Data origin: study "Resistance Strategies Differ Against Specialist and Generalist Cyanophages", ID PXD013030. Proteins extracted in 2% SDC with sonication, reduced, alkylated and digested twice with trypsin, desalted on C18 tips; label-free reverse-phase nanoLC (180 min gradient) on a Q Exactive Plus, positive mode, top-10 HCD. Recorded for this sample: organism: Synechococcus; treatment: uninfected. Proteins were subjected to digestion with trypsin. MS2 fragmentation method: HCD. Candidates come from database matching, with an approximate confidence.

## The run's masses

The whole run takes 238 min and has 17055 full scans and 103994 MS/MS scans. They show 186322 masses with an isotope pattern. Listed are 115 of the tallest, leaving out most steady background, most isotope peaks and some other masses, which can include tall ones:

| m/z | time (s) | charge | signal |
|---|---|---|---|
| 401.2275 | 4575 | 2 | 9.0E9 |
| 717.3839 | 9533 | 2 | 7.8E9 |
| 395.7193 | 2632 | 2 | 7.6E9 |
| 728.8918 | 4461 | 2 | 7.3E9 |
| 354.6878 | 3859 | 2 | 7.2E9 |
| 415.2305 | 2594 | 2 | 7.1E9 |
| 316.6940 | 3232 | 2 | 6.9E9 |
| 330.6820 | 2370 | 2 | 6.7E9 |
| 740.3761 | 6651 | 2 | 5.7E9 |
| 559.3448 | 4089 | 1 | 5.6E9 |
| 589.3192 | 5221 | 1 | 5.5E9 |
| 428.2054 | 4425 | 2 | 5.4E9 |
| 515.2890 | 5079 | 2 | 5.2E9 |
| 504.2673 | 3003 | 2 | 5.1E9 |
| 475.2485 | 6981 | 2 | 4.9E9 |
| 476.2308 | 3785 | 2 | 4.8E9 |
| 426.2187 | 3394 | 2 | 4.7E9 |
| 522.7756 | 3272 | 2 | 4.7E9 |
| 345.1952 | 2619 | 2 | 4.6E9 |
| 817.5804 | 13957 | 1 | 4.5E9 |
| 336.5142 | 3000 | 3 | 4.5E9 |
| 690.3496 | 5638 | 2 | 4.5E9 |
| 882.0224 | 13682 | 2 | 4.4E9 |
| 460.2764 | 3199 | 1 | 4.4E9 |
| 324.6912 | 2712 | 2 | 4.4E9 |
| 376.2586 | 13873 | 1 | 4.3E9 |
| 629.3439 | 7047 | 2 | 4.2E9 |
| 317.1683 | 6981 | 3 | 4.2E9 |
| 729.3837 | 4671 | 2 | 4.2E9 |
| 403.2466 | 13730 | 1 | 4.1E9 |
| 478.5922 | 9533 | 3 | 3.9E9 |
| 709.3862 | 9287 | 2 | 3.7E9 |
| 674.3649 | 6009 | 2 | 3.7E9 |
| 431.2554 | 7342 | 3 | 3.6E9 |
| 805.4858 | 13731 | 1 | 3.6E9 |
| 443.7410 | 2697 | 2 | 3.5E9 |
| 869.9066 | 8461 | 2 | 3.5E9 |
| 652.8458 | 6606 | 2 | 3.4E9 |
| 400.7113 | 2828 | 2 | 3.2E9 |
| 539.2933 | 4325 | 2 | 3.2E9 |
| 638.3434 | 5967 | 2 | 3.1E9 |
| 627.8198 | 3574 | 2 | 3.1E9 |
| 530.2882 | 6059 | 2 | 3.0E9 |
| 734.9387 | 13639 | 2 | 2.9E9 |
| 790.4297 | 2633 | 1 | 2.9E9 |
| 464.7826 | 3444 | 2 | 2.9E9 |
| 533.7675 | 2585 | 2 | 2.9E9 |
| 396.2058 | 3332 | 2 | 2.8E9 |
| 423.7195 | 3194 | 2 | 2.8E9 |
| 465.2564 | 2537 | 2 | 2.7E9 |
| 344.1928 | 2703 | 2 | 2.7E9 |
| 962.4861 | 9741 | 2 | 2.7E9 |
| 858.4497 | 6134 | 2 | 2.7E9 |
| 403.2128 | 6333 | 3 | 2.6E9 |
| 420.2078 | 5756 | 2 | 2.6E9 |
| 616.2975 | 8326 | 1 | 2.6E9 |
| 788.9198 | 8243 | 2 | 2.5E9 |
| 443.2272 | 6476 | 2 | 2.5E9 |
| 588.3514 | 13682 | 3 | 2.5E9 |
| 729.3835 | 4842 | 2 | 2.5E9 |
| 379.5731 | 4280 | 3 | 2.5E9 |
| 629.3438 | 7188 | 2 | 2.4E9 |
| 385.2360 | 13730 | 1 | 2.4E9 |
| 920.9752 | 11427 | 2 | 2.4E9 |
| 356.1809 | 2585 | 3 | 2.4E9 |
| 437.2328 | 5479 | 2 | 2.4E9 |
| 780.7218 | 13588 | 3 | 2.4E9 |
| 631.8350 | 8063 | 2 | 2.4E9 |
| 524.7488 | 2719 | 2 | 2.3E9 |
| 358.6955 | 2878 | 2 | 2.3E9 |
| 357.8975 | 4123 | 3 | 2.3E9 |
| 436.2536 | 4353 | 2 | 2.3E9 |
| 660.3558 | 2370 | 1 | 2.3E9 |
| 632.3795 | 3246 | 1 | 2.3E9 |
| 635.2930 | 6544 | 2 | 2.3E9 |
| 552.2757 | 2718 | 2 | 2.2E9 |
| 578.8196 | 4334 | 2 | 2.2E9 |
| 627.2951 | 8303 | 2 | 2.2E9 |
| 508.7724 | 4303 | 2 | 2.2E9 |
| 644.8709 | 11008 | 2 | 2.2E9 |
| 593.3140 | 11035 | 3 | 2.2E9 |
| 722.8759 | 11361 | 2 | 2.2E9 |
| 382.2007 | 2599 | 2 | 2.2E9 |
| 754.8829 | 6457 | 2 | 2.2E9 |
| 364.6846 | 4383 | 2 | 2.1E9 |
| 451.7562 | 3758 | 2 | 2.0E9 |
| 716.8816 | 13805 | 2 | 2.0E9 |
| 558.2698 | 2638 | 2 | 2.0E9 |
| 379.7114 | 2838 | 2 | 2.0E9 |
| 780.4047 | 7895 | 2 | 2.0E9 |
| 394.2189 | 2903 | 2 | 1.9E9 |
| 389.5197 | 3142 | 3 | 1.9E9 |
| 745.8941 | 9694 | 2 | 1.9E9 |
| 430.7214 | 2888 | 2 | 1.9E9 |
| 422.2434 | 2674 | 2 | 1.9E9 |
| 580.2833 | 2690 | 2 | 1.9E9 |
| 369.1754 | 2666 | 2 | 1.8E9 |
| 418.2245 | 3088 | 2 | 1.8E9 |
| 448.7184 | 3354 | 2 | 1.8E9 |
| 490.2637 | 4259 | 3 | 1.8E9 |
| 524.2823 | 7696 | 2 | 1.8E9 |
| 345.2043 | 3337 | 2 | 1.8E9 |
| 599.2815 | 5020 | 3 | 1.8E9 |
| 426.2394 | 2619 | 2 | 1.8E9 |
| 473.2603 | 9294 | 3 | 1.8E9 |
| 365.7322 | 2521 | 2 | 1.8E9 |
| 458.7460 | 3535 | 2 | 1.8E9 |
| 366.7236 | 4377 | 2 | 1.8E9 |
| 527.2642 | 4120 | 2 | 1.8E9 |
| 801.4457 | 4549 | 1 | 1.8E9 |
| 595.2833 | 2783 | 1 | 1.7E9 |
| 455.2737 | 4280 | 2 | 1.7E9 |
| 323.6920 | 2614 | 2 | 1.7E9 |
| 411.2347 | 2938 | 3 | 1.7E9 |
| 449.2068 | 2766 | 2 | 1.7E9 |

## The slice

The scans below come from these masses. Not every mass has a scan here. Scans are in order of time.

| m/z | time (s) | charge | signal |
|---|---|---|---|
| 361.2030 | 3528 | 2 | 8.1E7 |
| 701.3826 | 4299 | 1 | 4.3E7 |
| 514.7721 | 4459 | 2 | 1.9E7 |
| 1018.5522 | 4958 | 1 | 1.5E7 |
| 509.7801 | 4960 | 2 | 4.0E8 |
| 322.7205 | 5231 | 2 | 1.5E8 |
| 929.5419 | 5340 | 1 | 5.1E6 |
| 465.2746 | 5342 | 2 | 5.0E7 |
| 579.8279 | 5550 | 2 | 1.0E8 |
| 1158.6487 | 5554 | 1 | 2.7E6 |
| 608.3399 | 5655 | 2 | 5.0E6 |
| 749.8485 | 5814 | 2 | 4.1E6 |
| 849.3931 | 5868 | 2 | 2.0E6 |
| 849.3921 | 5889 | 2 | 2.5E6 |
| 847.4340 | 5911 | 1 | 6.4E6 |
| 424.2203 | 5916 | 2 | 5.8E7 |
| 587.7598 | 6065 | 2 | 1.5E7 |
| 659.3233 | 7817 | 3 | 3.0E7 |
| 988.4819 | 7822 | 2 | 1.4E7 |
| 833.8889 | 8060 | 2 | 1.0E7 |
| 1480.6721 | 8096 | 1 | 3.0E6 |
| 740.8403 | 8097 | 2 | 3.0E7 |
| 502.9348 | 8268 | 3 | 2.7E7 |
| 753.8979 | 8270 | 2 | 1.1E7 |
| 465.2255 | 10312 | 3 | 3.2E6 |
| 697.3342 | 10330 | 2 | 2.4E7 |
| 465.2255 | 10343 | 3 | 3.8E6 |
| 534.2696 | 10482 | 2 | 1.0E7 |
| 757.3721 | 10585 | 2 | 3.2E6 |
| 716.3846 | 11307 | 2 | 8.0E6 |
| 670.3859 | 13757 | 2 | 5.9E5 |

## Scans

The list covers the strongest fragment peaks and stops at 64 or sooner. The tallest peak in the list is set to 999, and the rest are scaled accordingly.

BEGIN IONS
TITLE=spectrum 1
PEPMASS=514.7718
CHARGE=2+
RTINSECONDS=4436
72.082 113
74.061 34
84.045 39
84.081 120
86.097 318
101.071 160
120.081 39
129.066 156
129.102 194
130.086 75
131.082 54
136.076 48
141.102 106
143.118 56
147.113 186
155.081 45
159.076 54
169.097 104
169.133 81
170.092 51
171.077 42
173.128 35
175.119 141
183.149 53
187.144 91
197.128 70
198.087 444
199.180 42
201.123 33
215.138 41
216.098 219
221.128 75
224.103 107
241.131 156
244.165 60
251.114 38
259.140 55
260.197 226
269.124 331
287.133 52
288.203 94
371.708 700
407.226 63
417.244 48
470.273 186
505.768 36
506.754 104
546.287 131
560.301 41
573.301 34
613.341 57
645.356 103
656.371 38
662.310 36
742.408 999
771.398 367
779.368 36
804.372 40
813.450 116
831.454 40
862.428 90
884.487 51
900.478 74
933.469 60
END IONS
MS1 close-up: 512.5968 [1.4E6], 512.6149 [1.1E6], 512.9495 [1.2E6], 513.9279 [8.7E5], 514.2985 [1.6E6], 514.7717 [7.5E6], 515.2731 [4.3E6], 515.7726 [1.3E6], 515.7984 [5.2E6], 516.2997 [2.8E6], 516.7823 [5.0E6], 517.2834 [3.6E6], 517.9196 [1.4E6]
Assignment: GASAPVEELR
How sure: confident
Not ruled out: nothing close
What each peak is:
mz,ion
72.08,immonium V
84.05,immonium E-H2O
86.10,immonium L/I
101.07,a2
129.07,b2
131.08,AS-CO internal
141.10,AP-CO internal
159.08,AS internal
169.10,AP internal
169.13,PV-CO internal
175.12,y1
197.13,PV internal
198.09,b3-H2O
216.10,b3
259.14,a4
269.12,b4-H2O
287.13,b4
288.20,y2
371.71,y6++
407.23,y7++
417.24,y3
505.77,prec-H2O++
546.29,y4
645.36,y5
742.41,y6
813.45,y7
900.48,y8

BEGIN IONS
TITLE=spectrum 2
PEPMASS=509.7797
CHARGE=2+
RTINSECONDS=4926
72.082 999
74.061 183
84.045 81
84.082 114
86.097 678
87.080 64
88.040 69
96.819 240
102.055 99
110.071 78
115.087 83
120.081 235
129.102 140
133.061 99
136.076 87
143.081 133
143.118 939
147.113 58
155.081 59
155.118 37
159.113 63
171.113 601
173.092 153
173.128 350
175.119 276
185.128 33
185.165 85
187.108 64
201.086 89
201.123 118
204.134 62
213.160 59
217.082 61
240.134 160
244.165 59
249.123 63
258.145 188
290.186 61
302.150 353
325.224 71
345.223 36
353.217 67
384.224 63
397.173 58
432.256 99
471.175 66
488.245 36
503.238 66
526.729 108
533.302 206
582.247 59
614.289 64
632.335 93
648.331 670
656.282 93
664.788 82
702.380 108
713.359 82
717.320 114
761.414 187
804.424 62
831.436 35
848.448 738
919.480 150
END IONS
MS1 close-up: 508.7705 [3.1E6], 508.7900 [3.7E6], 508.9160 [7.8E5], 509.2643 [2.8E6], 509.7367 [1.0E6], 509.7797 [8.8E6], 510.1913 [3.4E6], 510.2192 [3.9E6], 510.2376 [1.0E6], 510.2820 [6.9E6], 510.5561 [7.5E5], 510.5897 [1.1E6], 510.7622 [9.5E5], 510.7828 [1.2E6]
Assignment: VASIDTSGIR
How sure: confident
Not ruled out: nothing close
What each peak is:
mz,ion
72.08,immonium V
74.06,immonium T
86.10,immonium L/I
88.04,immonium D
143.12,a2
171.11,b2
173.13,SI-CO internal
175.12,y1
201.12,SI internal
217.08,DT internal
240.13,b3-H2O
258.15,b3
345.22,y3
353.22,b4-H2O
432.26,y4
533.30,y5
648.33,y6
761.41,y7
848.45,y8
919.48,y9

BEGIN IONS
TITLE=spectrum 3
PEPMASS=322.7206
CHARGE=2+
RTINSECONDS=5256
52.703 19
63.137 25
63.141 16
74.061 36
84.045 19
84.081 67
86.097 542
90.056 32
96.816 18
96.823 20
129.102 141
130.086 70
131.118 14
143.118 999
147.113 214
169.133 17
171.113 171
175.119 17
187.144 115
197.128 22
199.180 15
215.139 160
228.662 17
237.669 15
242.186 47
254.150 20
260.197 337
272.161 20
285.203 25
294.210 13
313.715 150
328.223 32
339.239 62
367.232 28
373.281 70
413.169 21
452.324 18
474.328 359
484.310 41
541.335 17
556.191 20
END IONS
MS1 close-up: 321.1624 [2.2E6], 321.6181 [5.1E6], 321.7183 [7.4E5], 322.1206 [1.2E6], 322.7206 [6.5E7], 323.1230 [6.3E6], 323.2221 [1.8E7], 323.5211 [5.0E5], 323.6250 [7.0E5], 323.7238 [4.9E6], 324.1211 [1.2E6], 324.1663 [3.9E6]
Assignment: none found

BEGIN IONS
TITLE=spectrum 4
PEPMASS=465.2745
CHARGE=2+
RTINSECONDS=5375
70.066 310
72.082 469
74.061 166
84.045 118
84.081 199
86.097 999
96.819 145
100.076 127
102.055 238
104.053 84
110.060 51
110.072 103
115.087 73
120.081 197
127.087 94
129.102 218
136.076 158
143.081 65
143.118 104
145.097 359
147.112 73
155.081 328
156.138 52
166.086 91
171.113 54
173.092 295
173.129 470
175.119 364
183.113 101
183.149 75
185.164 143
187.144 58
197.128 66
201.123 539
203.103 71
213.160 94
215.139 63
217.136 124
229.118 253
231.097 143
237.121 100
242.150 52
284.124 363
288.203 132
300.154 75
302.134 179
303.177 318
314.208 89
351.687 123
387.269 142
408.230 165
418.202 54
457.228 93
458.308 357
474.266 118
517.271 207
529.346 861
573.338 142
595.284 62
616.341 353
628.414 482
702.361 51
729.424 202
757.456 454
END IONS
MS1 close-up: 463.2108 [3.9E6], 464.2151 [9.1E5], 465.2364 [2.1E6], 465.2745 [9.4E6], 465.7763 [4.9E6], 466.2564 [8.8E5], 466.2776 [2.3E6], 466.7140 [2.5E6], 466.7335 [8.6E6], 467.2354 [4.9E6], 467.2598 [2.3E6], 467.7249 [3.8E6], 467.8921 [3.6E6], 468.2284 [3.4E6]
Assignment: SLIVVDQR
How sure: confident
Not ruled out: nothing close
What each peak is:
mz,ion
72.08,immonium V
84.05,immonium Q-NH3
86.10,immonium L/I
173.13,a2
175.12,y1
183.11,b2-H2O
201.12,b2
303.18,y2
314.21,b3
418.20,y3
517.27,y4
616.34,y5
729.42,y6

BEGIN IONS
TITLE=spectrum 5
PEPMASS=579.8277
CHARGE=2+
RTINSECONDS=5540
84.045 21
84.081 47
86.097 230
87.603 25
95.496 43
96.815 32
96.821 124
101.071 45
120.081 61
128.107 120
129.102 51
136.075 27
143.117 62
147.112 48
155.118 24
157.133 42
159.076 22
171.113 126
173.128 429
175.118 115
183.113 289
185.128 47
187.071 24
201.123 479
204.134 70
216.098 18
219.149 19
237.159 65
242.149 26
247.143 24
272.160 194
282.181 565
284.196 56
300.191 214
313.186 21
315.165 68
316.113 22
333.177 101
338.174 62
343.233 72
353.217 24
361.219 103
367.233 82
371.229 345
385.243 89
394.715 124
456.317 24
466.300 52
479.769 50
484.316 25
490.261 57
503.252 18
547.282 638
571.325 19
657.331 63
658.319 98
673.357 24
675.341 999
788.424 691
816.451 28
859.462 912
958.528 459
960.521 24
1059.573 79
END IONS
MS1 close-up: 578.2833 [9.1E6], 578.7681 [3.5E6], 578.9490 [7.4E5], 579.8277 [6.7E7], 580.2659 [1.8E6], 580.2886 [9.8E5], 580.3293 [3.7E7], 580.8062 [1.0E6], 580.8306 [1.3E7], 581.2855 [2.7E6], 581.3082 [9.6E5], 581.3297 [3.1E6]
Assignment: VTVAIQGESVR
How sure: confident
Not ruled out: nothing close
What each peak is:
mz,ion
84.05,immonium E-H2O
86.10,immonium L/I
101.07,immonium Q
143.12,VA-CO internal
157.13,AI-CO internal
159.08,GE-CO internal
171.11,VA internal
173.13,a2
175.12,y1
183.11,b2-H2O
185.13,AI internal
187.07,GE internal
201.12,b2
242.15,IQ internal
272.16,TVA internal
282.18,b3-H2O
284.20,VAI internal
300.19,b3
313.19,AIQ internal
338.17,y6++
343.23,a4
353.22,b4-H2O
361.22,y3
371.23,b4
385.24,TVAI internal
394.72,y7++
456.32,a5
466.30,b5-H2O
479.77,y9++
484.32,b5
490.26,y4
547.28,y5
657.33,y6-H2O
658.32,y6-NH3
675.34,y6
788.42,y7
859.46,y8
958.53,y9
1059.57,y10

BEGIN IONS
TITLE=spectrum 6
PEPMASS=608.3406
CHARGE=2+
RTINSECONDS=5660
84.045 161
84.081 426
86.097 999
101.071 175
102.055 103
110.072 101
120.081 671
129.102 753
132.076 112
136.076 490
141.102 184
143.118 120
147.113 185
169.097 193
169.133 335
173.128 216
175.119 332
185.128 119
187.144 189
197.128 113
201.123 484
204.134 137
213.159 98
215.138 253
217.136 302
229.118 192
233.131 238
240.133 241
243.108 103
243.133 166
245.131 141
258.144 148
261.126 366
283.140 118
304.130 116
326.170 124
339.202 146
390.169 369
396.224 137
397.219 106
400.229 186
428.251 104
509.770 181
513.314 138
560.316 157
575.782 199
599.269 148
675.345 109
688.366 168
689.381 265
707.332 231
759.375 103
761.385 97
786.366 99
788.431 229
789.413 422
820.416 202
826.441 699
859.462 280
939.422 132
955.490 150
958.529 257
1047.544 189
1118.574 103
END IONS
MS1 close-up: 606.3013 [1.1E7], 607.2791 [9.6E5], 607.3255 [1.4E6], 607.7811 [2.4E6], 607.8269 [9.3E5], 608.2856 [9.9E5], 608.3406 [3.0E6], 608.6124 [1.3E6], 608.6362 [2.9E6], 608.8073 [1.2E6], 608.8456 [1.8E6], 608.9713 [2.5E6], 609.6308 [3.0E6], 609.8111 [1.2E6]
Against scan 5, the neutral mass is about 57.03 Da heavier. Shared peaks include that scan's y1, y6, y7, y8 and y9. Moved by the same mass: that scan's b2 to 258.14, b4 to 428.25.
Assignment: [Carbamidomethyl]-VTVAIQGESVR
How sure: possible
Not ruled out: nothing close
What each peak is:
mz,ion
84.05,immonium E-H2O
86.10,immonium L/I
101.07,immonium Q
102.06,immonium E
129.10,a1
175.12,y1
240.13,b2-H2O
258.14,b2
339.20,b3-H2O
428.25,b4
675.35,y6
788.43,y7
859.46,y8
958.53,y9

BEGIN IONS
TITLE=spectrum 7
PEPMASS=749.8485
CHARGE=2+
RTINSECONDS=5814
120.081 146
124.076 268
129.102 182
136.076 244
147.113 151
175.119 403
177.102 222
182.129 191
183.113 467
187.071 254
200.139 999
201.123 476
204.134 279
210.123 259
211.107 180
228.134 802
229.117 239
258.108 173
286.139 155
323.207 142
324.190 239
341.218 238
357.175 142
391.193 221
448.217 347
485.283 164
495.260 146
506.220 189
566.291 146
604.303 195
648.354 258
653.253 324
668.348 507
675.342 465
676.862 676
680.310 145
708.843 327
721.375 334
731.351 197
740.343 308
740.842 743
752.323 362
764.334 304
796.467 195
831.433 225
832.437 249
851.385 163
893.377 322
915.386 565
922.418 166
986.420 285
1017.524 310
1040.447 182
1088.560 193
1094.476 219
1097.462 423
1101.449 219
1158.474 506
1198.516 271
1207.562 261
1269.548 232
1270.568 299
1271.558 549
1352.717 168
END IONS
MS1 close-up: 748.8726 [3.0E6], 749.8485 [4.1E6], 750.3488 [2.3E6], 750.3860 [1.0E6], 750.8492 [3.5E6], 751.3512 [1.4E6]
Assignment: QVLGN[Deamidated]AYVM[Oxidation]DSER
How sure: confident
Not ruled out: nothing close
What each peak is:
mz,ion
136.08,immonium Y
175.12,y1
187.07,N[Deamidated]A internal
200.14,a2
210.12,b2-H2O
211.11,b2-NH3
228.13,b2
286.14,LGN[Deamidated] internal
323.21,b3-H2O
324.19,b3-NH3
341.22,b3
357.18,LGN[Deamidated]A internal
391.19,y3
495.26,b5-H2O
506.22,y4
566.29,b6-H2O
653.25,y5
740.84,prec-H2O++
752.32,y6
851.39,y7-CH4SO
915.39,y7
986.42,y8
1094.48,y10-CH4SO
1101.45,y9
1158.47,y10
1207.56,y11-CH4SO
1271.56,y11

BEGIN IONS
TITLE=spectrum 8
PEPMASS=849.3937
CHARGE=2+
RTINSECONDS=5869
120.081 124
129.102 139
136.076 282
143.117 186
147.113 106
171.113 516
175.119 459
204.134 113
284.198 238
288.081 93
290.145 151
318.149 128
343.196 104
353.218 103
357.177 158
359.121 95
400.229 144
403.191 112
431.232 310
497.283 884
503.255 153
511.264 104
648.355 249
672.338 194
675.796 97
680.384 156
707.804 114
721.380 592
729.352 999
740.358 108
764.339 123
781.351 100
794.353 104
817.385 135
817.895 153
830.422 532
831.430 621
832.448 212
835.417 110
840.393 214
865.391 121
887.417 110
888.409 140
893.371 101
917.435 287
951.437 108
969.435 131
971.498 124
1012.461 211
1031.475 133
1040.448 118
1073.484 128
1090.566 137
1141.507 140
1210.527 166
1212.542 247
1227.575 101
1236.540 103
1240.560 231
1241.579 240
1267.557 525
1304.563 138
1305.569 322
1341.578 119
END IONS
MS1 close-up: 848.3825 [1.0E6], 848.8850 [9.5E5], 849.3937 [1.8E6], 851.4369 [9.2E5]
Assignment: IGLM[Dioxidation]GYNSTPENVDR
How sure: probable
Not ruled out: nothing close
What each peak is:
mz,ion
136.08,immonium Y
143.12,a2
171.11,b2
175.12,y1
284.20,b3
290.15,y2
503.26,y4
707.80,y12++
729.35,y6
764.34,y13++
781.35,b7
840.39,prec-H2O++
917.44,y8
951.44,b9-H2O
969.44,b9
1031.48,y9

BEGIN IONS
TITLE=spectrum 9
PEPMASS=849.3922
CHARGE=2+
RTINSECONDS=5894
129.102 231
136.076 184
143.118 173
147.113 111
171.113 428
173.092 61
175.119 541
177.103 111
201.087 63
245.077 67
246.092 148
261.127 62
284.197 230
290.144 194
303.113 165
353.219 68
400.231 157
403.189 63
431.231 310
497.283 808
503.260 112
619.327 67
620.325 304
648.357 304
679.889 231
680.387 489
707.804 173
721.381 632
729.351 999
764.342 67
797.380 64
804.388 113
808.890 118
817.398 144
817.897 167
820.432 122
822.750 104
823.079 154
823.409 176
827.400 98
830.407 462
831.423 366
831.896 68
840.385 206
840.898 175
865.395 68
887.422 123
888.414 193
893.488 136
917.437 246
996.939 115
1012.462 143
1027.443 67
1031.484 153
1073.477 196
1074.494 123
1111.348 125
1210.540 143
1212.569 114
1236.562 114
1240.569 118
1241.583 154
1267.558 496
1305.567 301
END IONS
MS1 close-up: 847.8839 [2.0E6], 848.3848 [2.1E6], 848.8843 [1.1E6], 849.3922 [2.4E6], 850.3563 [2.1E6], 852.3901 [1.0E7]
The same precursor as scan 8 and at about the same time. The peaks in common include that scan's y1, y2, y4, y6, y8, y9, y12++ and y13++.
Assignment: IGLM[Dioxidation]GYNSTPENVDR
How sure: probable
Not ruled out: nothing close
What each peak is:
mz,ion
136.08,immonium Y
143.12,a2
171.11,b2
175.12,y1
284.20,b3
290.14,y2
503.26,y4
707.80,y12++
729.35,y6
764.34,y13++
830.41,y7
840.39,prec-H2O++
917.44,y8
1031.48,y9

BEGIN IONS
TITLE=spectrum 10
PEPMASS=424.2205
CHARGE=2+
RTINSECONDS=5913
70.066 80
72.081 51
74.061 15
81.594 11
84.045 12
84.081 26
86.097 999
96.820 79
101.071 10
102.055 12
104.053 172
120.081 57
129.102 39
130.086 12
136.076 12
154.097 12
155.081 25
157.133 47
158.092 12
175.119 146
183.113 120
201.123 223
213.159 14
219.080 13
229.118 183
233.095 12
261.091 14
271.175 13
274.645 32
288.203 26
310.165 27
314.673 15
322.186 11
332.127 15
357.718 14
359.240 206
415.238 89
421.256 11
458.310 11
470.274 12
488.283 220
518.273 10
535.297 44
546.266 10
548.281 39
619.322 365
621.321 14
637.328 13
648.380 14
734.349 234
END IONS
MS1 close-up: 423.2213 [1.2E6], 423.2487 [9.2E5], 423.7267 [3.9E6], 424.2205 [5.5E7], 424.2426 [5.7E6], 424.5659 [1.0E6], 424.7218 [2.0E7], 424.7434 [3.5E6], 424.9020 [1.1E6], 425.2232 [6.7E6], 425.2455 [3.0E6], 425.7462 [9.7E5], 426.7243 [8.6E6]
Assignment: LDMEAIR
How sure: confident
Not ruled out: nothing close
What each peak is:
mz,ion
84.05,immonium E-H2O
86.10,immonium L/I
102.06,immonium E
104.05,immonium M
158.09,y1-NH3
175.12,y1
201.12,a2
229.12,b2
233.10,ME-CO internal
261.09,ME internal
271.18,y2-NH3
288.20,y2
310.17,y5++
332.13,MEA internal
359.24,y3
470.27,y4-H2O
488.28,y4
619.32,y5
734.35,y6

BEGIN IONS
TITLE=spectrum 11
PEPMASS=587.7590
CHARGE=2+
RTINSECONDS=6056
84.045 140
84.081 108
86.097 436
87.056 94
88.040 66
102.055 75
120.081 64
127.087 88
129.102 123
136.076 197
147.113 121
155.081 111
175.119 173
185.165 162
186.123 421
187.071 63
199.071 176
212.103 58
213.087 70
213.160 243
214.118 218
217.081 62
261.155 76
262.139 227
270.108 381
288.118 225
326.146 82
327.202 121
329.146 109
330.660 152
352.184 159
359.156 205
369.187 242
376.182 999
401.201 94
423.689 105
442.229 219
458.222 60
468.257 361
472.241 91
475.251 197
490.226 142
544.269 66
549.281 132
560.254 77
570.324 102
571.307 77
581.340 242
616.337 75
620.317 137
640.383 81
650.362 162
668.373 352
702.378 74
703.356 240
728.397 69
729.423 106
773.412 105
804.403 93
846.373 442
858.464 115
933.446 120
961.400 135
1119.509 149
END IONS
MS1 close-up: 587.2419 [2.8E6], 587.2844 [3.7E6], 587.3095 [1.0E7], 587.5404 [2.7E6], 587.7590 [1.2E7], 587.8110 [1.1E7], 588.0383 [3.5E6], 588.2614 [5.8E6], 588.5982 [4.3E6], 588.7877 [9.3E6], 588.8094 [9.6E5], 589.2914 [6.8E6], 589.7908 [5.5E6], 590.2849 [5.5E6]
Assignment: NVDPGDWTDR
How sure: probable
Not ruled out: nothing close
What each peak is:
mz,ion
87.06,a1
88.04,immonium D
175.12,y1
186.12,a2
214.12,b2
329.15,b3
423.69,y7++
846.37,y7
961.40,y8

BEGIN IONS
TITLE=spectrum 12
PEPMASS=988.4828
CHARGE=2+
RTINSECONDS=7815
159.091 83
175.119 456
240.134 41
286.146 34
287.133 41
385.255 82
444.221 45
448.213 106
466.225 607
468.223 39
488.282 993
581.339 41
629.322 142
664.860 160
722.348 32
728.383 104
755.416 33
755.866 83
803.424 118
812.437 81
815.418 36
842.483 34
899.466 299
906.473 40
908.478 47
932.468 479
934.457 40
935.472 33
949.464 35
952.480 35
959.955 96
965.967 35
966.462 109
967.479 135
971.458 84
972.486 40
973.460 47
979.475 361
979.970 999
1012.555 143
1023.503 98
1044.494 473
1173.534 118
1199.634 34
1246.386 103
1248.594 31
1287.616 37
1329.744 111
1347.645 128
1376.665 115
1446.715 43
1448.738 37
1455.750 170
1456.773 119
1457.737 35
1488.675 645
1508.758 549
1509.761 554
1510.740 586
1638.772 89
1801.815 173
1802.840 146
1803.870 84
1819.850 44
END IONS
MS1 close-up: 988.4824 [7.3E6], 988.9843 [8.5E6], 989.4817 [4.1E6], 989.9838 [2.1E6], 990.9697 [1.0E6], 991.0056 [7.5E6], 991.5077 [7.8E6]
Assignment: RELTEVSNDEISDAIER
How sure: confident
Not ruled out: nothing close
What each peak is:
mz,ion
175.12,y1
286.15,b2
287.13,y2-NH3
488.28,y4
629.32,b5
728.38,b6
803.42,y7
815.42,b7
932.47,y8
979.48,prec-H2O++
979.97,prec-NH3++
1044.49,b9
1173.53,b10
1347.65,y12
1488.68,b13
1801.82,b16
1802.84,y16-NH3
1819.85,y16

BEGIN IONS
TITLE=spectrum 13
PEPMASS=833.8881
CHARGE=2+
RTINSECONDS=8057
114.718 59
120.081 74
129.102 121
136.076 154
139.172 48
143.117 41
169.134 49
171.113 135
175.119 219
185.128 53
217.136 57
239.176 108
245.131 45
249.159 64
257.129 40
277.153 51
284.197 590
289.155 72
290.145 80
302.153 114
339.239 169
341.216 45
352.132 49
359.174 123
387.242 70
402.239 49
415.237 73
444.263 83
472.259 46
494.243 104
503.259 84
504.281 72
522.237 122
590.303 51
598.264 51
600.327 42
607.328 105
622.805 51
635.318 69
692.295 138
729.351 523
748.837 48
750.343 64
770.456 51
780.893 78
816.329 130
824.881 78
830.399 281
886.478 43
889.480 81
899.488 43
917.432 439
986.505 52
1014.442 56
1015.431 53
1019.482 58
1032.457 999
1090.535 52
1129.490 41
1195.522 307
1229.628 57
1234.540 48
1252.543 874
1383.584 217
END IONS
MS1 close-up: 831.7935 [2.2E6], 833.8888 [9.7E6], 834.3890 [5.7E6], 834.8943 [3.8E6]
Relative to scan 9, the neutral mass is about 31.01 Da lighter. Shared peaks include scan 9's b2, b3, y1, y2, y4, y6, y7 and y8. Shifted by that mass, divided by the ion's charge: scan 9's y12++ to 692.30, y13++ to 748.84.
Assignment: IGLMGYN[Deamidated]STPENVDR
How sure: confident
Not ruled out: nothing close
What each peak is:
mz,ion
136.08,immonium Y
143.12,a2
171.11,b2
175.12,y1
217.14,LM-CO internal
245.13,LM internal
284.20,b3
290.15,y2
302.15,GLM internal
352.13,MGY internal
359.17,GLMG internal
387.24,a4
415.24,b4
444.26,a5
472.26,b5
503.26,y4
598.26,y10++
607.33,a6
635.32,b6
692.30,y12++
729.35,y6
748.84,y13++
750.34,b7
824.88,prec-H2O++
830.40,y7
917.43,y8
1014.44,y9-H2O
1015.43,y9-NH3
1032.46,y9
1195.52,y10
1234.54,y11-H2O
1252.54,y11
1383.58,y12

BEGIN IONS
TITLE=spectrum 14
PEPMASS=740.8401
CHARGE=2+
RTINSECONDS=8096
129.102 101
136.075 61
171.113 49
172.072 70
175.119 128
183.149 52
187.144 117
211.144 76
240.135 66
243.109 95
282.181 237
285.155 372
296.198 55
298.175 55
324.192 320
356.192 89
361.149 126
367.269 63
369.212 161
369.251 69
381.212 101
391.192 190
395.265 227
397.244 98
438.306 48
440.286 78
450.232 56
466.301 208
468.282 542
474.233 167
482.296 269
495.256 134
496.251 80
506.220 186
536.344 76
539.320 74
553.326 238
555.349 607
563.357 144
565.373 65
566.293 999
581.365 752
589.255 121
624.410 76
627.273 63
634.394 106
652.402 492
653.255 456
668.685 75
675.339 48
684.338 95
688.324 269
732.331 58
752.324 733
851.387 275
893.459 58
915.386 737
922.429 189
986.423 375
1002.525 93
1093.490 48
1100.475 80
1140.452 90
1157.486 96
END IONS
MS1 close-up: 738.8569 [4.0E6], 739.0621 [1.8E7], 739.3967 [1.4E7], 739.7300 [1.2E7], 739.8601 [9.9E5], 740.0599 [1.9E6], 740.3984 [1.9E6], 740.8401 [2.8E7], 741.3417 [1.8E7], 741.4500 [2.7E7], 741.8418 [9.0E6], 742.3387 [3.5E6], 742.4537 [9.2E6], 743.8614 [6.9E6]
Compared with scan 7, the neutral mass is about 18.02 Da lighter. Shared peaks include scan 7's y1, y3, y4, y5, y6, y7 and y8.
Assignment: [Gln->pyro-Glu]-QVLGNAYVM[Oxidation]DSER
How sure: confident
Not ruled out: nothing close
What each peak is:
mz,ion
136.08,immonium Y
175.12,y1
243.11,GNA internal
285.16,LGN internal
296.20,a3
324.19,b3
356.19,LGNA internal
381.21,b4
391.19,y3
495.26,b5
506.22,y4
566.29,b6
589.26,y5-CH4SO
627.27,y11-NH3++
653.26,y5
688.32,y6-CH4SO
732.33,prec-NH3++
752.32,y6
851.39,y7-CH4SO
915.39,y7
922.43,y8-CH4SO
986.42,y8
1093.49,y10-CH4SO
1100.48,y9
1140.45,y10-NH3
1157.49,y10

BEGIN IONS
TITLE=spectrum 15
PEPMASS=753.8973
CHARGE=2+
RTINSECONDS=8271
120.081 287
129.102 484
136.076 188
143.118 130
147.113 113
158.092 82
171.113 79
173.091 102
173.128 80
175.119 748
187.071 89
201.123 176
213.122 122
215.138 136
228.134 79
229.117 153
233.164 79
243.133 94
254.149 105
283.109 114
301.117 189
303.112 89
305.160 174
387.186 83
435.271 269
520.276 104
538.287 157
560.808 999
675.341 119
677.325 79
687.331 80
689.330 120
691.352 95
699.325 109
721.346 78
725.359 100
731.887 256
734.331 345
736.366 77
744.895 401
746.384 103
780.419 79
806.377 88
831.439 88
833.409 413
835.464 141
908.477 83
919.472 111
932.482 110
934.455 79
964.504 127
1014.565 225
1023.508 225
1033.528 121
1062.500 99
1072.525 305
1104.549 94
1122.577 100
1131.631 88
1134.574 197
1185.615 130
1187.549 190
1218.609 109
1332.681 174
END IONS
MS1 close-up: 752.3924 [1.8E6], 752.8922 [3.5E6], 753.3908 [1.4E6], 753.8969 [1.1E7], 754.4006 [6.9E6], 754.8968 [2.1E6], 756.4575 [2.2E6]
Assignment: ATVDRETGLELFR
How sure: confident
Not ruled out: nothing close
What each peak is:
mz,ion
120.08,immonium F
158.09,y1-NH3
173.09,b2
175.12,y1
254.15,b3-H2O
305.16,y2-NH3
387.19,b4
435.27,y3
560.81,y9++
744.90,prec-H2O++
835.46,y7
964.50,y8
1072.53,b10
1185.62,b11
1218.61,y10-NH3
1332.68,b12

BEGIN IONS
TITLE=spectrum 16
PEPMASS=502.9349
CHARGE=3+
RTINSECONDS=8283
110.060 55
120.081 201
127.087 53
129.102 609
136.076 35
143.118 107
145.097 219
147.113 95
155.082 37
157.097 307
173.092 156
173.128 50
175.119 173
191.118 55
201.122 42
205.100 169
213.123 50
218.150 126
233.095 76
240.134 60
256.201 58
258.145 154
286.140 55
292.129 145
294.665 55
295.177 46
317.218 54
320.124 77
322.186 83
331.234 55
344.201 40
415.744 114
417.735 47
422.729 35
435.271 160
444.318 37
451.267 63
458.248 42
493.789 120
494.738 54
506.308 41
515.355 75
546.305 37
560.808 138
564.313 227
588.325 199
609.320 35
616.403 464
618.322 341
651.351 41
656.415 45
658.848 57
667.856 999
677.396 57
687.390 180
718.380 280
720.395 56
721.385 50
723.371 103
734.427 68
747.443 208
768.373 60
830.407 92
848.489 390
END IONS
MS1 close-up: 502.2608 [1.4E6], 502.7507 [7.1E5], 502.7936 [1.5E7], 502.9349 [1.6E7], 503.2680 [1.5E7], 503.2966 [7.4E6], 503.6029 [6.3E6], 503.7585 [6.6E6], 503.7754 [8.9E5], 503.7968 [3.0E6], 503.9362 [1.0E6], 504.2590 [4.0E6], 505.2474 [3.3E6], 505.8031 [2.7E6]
Same neutral mass as scan 15, at another charge and at about the same time. Recurring here: that scan's b2, y1, y3 and y9++.
Assignment: ATVDRETGLELFR
How sure: confident
Not ruled out: nothing close
What each peak is:
mz,ion
120.08,immonium F
145.10,a2
155.08,b2-H2O
173.09,b2
175.12,y1
322.19,y2
435.27,y3
546.31,y4-H2O
560.81,y9++
564.31,y4
609.32,y10-H2O++
618.32,y10++
658.85,y11-H2O++
667.86,y11++
677.40,y5
718.38,y12++
830.41,b8
Another precursor seems to contribute: GVTMTALLAK (2+), giving y1 147.11, b2 157.10, y2 218.15, b3 258.15, y3 331.23, y4 444.32, y5 515.36, y6 616.40, y7 747.44, y8 848.49

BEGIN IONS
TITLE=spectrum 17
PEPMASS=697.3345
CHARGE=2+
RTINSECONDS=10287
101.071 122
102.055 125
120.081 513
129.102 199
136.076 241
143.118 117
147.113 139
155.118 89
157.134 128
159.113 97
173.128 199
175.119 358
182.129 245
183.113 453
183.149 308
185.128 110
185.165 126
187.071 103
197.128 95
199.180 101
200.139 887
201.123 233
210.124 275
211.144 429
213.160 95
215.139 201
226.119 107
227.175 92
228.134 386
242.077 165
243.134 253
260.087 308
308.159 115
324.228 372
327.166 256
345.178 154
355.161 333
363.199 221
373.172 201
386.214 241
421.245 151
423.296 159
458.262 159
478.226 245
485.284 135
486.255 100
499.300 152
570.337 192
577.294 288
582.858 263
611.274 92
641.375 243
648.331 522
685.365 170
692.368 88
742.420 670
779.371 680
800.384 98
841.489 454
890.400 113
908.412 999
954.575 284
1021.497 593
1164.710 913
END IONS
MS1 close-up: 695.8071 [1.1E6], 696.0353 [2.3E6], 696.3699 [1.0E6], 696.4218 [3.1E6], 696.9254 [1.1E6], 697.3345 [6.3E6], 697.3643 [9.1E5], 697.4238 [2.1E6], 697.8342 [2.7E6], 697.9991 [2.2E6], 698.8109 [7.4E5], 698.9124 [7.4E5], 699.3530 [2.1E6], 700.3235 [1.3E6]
Assignment: GDSLLEMAVDTSR
How sure: confident
Not ruled out: nothing close
What each peak is:
mz,ion
102.06,immonium E
175.12,y1
242.08,b3-H2O
260.09,b3
345.18,a4
355.16,b4-H2O
363.20,y3
373.17,b4
458.26,a5
478.23,y4
486.26,b5
577.29,y5
648.33,y6
779.37,y7
890.40,y8-H2O
908.41,y8
1021.50,y9
Another precursor seems to contribute: QVPLLVTAALPNR (2+), giving b2 228.13, y3 386.21, y4 499.30, y5 570.34, y6 641.38, y7 742.42, y8 841.49, y9 954.58, y11 1164.71

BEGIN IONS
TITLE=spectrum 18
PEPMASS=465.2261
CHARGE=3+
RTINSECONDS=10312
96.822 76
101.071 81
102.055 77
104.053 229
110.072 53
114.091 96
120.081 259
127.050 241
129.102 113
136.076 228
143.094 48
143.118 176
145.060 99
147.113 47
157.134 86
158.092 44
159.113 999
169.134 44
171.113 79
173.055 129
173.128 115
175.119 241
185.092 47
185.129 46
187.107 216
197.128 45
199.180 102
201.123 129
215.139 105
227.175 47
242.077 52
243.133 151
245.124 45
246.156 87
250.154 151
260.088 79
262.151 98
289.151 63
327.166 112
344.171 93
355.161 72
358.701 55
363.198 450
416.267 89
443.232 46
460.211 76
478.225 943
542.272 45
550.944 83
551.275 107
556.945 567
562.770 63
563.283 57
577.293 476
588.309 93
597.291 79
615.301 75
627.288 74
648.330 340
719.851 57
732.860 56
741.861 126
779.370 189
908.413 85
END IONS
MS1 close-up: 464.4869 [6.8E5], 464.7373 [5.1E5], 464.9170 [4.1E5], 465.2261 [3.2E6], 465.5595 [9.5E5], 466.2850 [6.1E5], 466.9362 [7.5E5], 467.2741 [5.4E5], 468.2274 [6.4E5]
Same neutral mass as scan 17, at another charge and at about the same time. Shared peaks include that scan's b3, y1, y3, y4, y5, y6, y7 and y8.
Assignment: GDSLLEMAVDTSR
How sure: confident
Not ruled out: nothing close
What each peak is:
mz,ion
102.06,immonium E
104.05,immonium M
143.12,AV-CO internal
145.06,a2
158.09,y1-NH3
171.11,AV internal
173.06,b2
173.13,SL-CO internal
175.12,y1
199.18,LL-CO internal
201.12,SL internal
215.14,LE-CO internal
227.18,LL internal
242.08,b3-H2O
243.13,LE internal
245.12,y2-NH3
260.09,b3
262.15,y2
289.15,y5++
355.16,b4-H2O
363.20,y3
460.21,y4-H2O
478.23,y4
577.29,y5
597.29,b6-H2O
615.30,b6
648.33,y6
779.37,y7
908.41,y8

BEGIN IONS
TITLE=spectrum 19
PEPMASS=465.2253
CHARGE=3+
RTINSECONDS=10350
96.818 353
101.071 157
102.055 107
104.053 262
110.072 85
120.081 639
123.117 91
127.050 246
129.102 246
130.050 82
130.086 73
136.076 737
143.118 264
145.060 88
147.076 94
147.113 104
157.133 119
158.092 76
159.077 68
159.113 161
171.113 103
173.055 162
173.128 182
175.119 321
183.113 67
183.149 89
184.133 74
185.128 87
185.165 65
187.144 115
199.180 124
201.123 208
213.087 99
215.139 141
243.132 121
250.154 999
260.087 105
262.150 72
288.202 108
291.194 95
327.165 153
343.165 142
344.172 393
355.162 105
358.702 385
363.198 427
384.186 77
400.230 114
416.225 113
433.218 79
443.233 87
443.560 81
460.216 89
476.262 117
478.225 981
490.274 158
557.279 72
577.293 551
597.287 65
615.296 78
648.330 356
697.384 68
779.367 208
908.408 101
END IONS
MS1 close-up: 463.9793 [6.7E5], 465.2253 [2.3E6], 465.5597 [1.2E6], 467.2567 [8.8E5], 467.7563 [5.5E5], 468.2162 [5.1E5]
The same neutral mass as scan 17, in a different charge state. Recurring here: that scan's b3, y1, y3, y4, y5, y6, y7 and y8.
Assignment: GDSLLEMAVDTSR
How sure: confident
Not ruled out: nothing close
What each peak is:
mz,ion
102.06,immonium E
104.05,immonium M
145.06,a2
158.09,y1-NH3
173.06,b2
175.12,y1
260.09,b3
262.15,y2
355.16,b4-H2O
363.20,y3
460.22,y4-H2O
478.23,y4
577.29,y5
597.29,b6-H2O
615.30,b6
648.33,y6
779.37,y7
908.41,y8

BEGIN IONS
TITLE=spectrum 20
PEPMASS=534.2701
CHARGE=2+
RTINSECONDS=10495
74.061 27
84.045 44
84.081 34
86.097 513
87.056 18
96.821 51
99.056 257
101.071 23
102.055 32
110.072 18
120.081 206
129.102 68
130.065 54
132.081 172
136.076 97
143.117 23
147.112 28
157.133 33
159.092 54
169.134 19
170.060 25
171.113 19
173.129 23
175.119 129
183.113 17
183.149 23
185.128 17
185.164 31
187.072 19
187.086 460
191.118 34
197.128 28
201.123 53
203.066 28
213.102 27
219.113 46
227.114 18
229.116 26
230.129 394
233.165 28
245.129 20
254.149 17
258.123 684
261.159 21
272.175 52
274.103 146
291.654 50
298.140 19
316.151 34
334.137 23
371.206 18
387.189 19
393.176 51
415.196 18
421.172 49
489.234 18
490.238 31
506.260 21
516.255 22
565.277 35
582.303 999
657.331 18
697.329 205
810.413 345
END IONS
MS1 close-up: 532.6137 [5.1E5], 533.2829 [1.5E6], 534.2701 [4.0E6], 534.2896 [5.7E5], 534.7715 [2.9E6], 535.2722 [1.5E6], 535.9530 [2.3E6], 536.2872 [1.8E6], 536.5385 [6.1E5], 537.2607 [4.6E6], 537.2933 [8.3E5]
Assignment: AWIDPFYR
How sure: probable
Not ruled out: nothing close
What each peak is:
mz,ion
86.10,immonium L/I
120.08,immonium F
136.08,immonium Y
159.09,immonium W
175.12,y1
201.12,ID-CO internal
229.12,ID internal
230.13,a2
245.13,PF internal
258.12,b2
291.65,y4++
371.21,b3
415.20,WID internal
490.24,y7-NH3++
565.28,b5-H2O
582.30,y4
697.33,y5
810.41,y6

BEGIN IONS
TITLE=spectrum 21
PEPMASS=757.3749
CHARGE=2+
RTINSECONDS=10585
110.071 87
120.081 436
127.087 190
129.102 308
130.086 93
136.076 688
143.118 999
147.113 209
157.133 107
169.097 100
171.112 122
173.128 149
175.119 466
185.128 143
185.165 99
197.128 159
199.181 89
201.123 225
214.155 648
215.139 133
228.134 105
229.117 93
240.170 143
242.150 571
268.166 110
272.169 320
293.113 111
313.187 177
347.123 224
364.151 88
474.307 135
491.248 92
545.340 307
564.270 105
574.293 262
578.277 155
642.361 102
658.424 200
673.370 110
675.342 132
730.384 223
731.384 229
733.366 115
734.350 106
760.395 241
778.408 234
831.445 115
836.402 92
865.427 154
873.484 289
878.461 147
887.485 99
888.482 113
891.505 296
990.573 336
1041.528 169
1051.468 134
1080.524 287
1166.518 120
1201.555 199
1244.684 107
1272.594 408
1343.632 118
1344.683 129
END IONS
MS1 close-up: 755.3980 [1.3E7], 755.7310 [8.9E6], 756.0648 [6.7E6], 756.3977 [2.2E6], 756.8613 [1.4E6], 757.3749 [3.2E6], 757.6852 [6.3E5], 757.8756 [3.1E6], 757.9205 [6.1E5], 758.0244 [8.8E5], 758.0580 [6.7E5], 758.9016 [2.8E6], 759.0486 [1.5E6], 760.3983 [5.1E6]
Assignment: [Carbamidomethyl]-LAAC[Carbamidomethyl]YMESLASLK
How sure: likely
Not ruled out: nothing close
What each peak is:
mz,ion
129.10,y1-H2O
130.09,y1-NH3
136.08,immonium Y
143.12,a1
147.11,y1
171.11,b1
214.16,a2
242.15,b2
313.19,b3
878.46,y8
1041.53,y9
1201.56,y10
1272.59,y11
1343.63,y12

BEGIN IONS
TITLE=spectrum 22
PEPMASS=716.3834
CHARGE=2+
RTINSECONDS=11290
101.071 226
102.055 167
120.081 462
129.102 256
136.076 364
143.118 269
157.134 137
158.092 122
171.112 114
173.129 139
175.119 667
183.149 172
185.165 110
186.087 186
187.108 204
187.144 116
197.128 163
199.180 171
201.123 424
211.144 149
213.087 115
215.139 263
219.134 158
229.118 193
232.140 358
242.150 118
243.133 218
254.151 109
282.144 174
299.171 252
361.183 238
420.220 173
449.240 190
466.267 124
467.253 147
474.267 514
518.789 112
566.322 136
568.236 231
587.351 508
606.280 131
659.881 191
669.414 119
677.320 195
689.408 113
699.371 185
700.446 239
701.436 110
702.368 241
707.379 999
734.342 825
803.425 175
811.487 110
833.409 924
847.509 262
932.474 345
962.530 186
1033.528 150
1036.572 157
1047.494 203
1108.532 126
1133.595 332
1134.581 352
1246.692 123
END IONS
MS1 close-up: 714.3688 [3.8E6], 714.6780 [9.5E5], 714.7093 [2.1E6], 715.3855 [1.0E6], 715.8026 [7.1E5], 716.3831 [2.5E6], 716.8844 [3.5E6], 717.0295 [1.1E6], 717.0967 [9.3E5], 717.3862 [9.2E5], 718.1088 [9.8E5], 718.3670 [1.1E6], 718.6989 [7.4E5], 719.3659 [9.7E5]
Assignment: QGLGNDFLILEGR
How sure: confident
Not ruled out: nothing close
What each peak is:
mz,ion
101.07,a1
102.06,immonium E
120.08,immonium F
158.09,a2
175.12,y1
186.09,b2
232.14,y2
282.14,b3-NH3
299.17,b3
361.18,y3
474.27,y4
568.24,b6-NH3
587.35,y5
707.38,prec-H2O++
847.51,y7
962.53,y8
1133.60,y10

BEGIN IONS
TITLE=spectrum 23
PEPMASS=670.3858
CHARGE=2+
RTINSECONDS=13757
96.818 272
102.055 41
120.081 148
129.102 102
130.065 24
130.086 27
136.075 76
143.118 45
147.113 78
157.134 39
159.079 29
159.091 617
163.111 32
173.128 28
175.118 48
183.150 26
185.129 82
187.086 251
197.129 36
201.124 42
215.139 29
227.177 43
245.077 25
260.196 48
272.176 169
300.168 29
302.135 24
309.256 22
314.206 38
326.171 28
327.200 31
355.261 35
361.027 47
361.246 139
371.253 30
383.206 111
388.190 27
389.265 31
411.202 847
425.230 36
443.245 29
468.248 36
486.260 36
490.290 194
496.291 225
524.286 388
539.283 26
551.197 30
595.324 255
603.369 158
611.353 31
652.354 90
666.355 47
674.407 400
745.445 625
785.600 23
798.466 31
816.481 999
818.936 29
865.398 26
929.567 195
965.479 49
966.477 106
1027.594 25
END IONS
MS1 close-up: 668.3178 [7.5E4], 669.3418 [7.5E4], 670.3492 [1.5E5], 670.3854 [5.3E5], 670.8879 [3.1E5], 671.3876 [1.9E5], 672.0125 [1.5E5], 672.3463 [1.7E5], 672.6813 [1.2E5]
Assignment: [Gln->pyro-Glu]-QLWIAAAIETLK
How sure: confident
Not ruled out: nothing close
What each peak is:
mz,ion
102.06,immonium E
129.10,y1-H2O
130.09,y1-NH3
147.11,y1
157.13,IA-CO internal
159.09,immonium W
185.13,IA internal
197.13,a2
215.14,TL internal
260.20,y2
272.18,LW-CO internal
300.17,LW internal
327.20,IAAA internal
361.25,y3
383.21,a3
411.20,b3
490.29,y4
496.29,a4
524.29,b4
595.32,b5
603.37,y5
666.36,b6
674.41,y6
745.45,y7
798.47,y8-H2O
816.48,y8
929.57,y9

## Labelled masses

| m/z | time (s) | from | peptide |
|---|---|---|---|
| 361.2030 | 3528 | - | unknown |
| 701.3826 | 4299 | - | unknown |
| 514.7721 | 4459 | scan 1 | GASAPVEELR |
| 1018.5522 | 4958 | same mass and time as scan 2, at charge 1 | VASIDTSGIR |
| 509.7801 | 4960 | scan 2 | VASIDTSGIR |
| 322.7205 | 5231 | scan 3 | unknown |
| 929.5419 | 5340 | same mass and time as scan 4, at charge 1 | SLIVVDQR |
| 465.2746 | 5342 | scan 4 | SLIVVDQR |
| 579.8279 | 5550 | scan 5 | VTVAIQGESVR |
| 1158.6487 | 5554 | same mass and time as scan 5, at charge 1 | VTVAIQGESVR |
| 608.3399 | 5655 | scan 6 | [Carbamidomethyl]-VTVAIQGESVR (uncertain) |
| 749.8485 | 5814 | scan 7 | QVLGN[Deamidated]AYVM[Oxidation]DSER |
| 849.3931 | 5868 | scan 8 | IGLM[Dioxidation]GYNSTPENVDR |
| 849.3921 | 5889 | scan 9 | IGLM[Dioxidation]GYNSTPENVDR |
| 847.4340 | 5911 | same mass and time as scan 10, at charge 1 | LDMEAIR |
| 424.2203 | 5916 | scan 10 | LDMEAIR |
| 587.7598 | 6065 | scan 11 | NVDPGDWTDR |
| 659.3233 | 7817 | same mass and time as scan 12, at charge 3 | RELTEVSNDEISDAIER |
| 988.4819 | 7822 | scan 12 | RELTEVSNDEISDAIER |
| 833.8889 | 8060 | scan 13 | IGLMGYN[Deamidated]STPENVDR |
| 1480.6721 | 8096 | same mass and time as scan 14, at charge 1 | [Gln->pyro-Glu]-QVLGNAYVM[Oxidation]DSER |
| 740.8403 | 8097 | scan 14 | [Gln->pyro-Glu]-QVLGNAYVM[Oxidation]DSER |
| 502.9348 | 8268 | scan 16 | ATVDRETGLELFR |
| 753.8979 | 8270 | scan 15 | ATVDRETGLELFR |
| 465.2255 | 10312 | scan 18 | GDSLLEMAVDTSR |
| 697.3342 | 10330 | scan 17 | GDSLLEMAVDTSR |
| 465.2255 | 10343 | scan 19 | GDSLLEMAVDTSR |
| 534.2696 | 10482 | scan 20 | AWIDPFYR |
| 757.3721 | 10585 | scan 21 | [Carbamidomethyl]-LAAC[Carbamidomethyl]YMESLASLK (uncertain) |
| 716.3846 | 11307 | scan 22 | QGLGNDFLILEGR |
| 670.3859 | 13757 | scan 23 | [Gln->pyro-Glu]-QLWIAAAIETLK |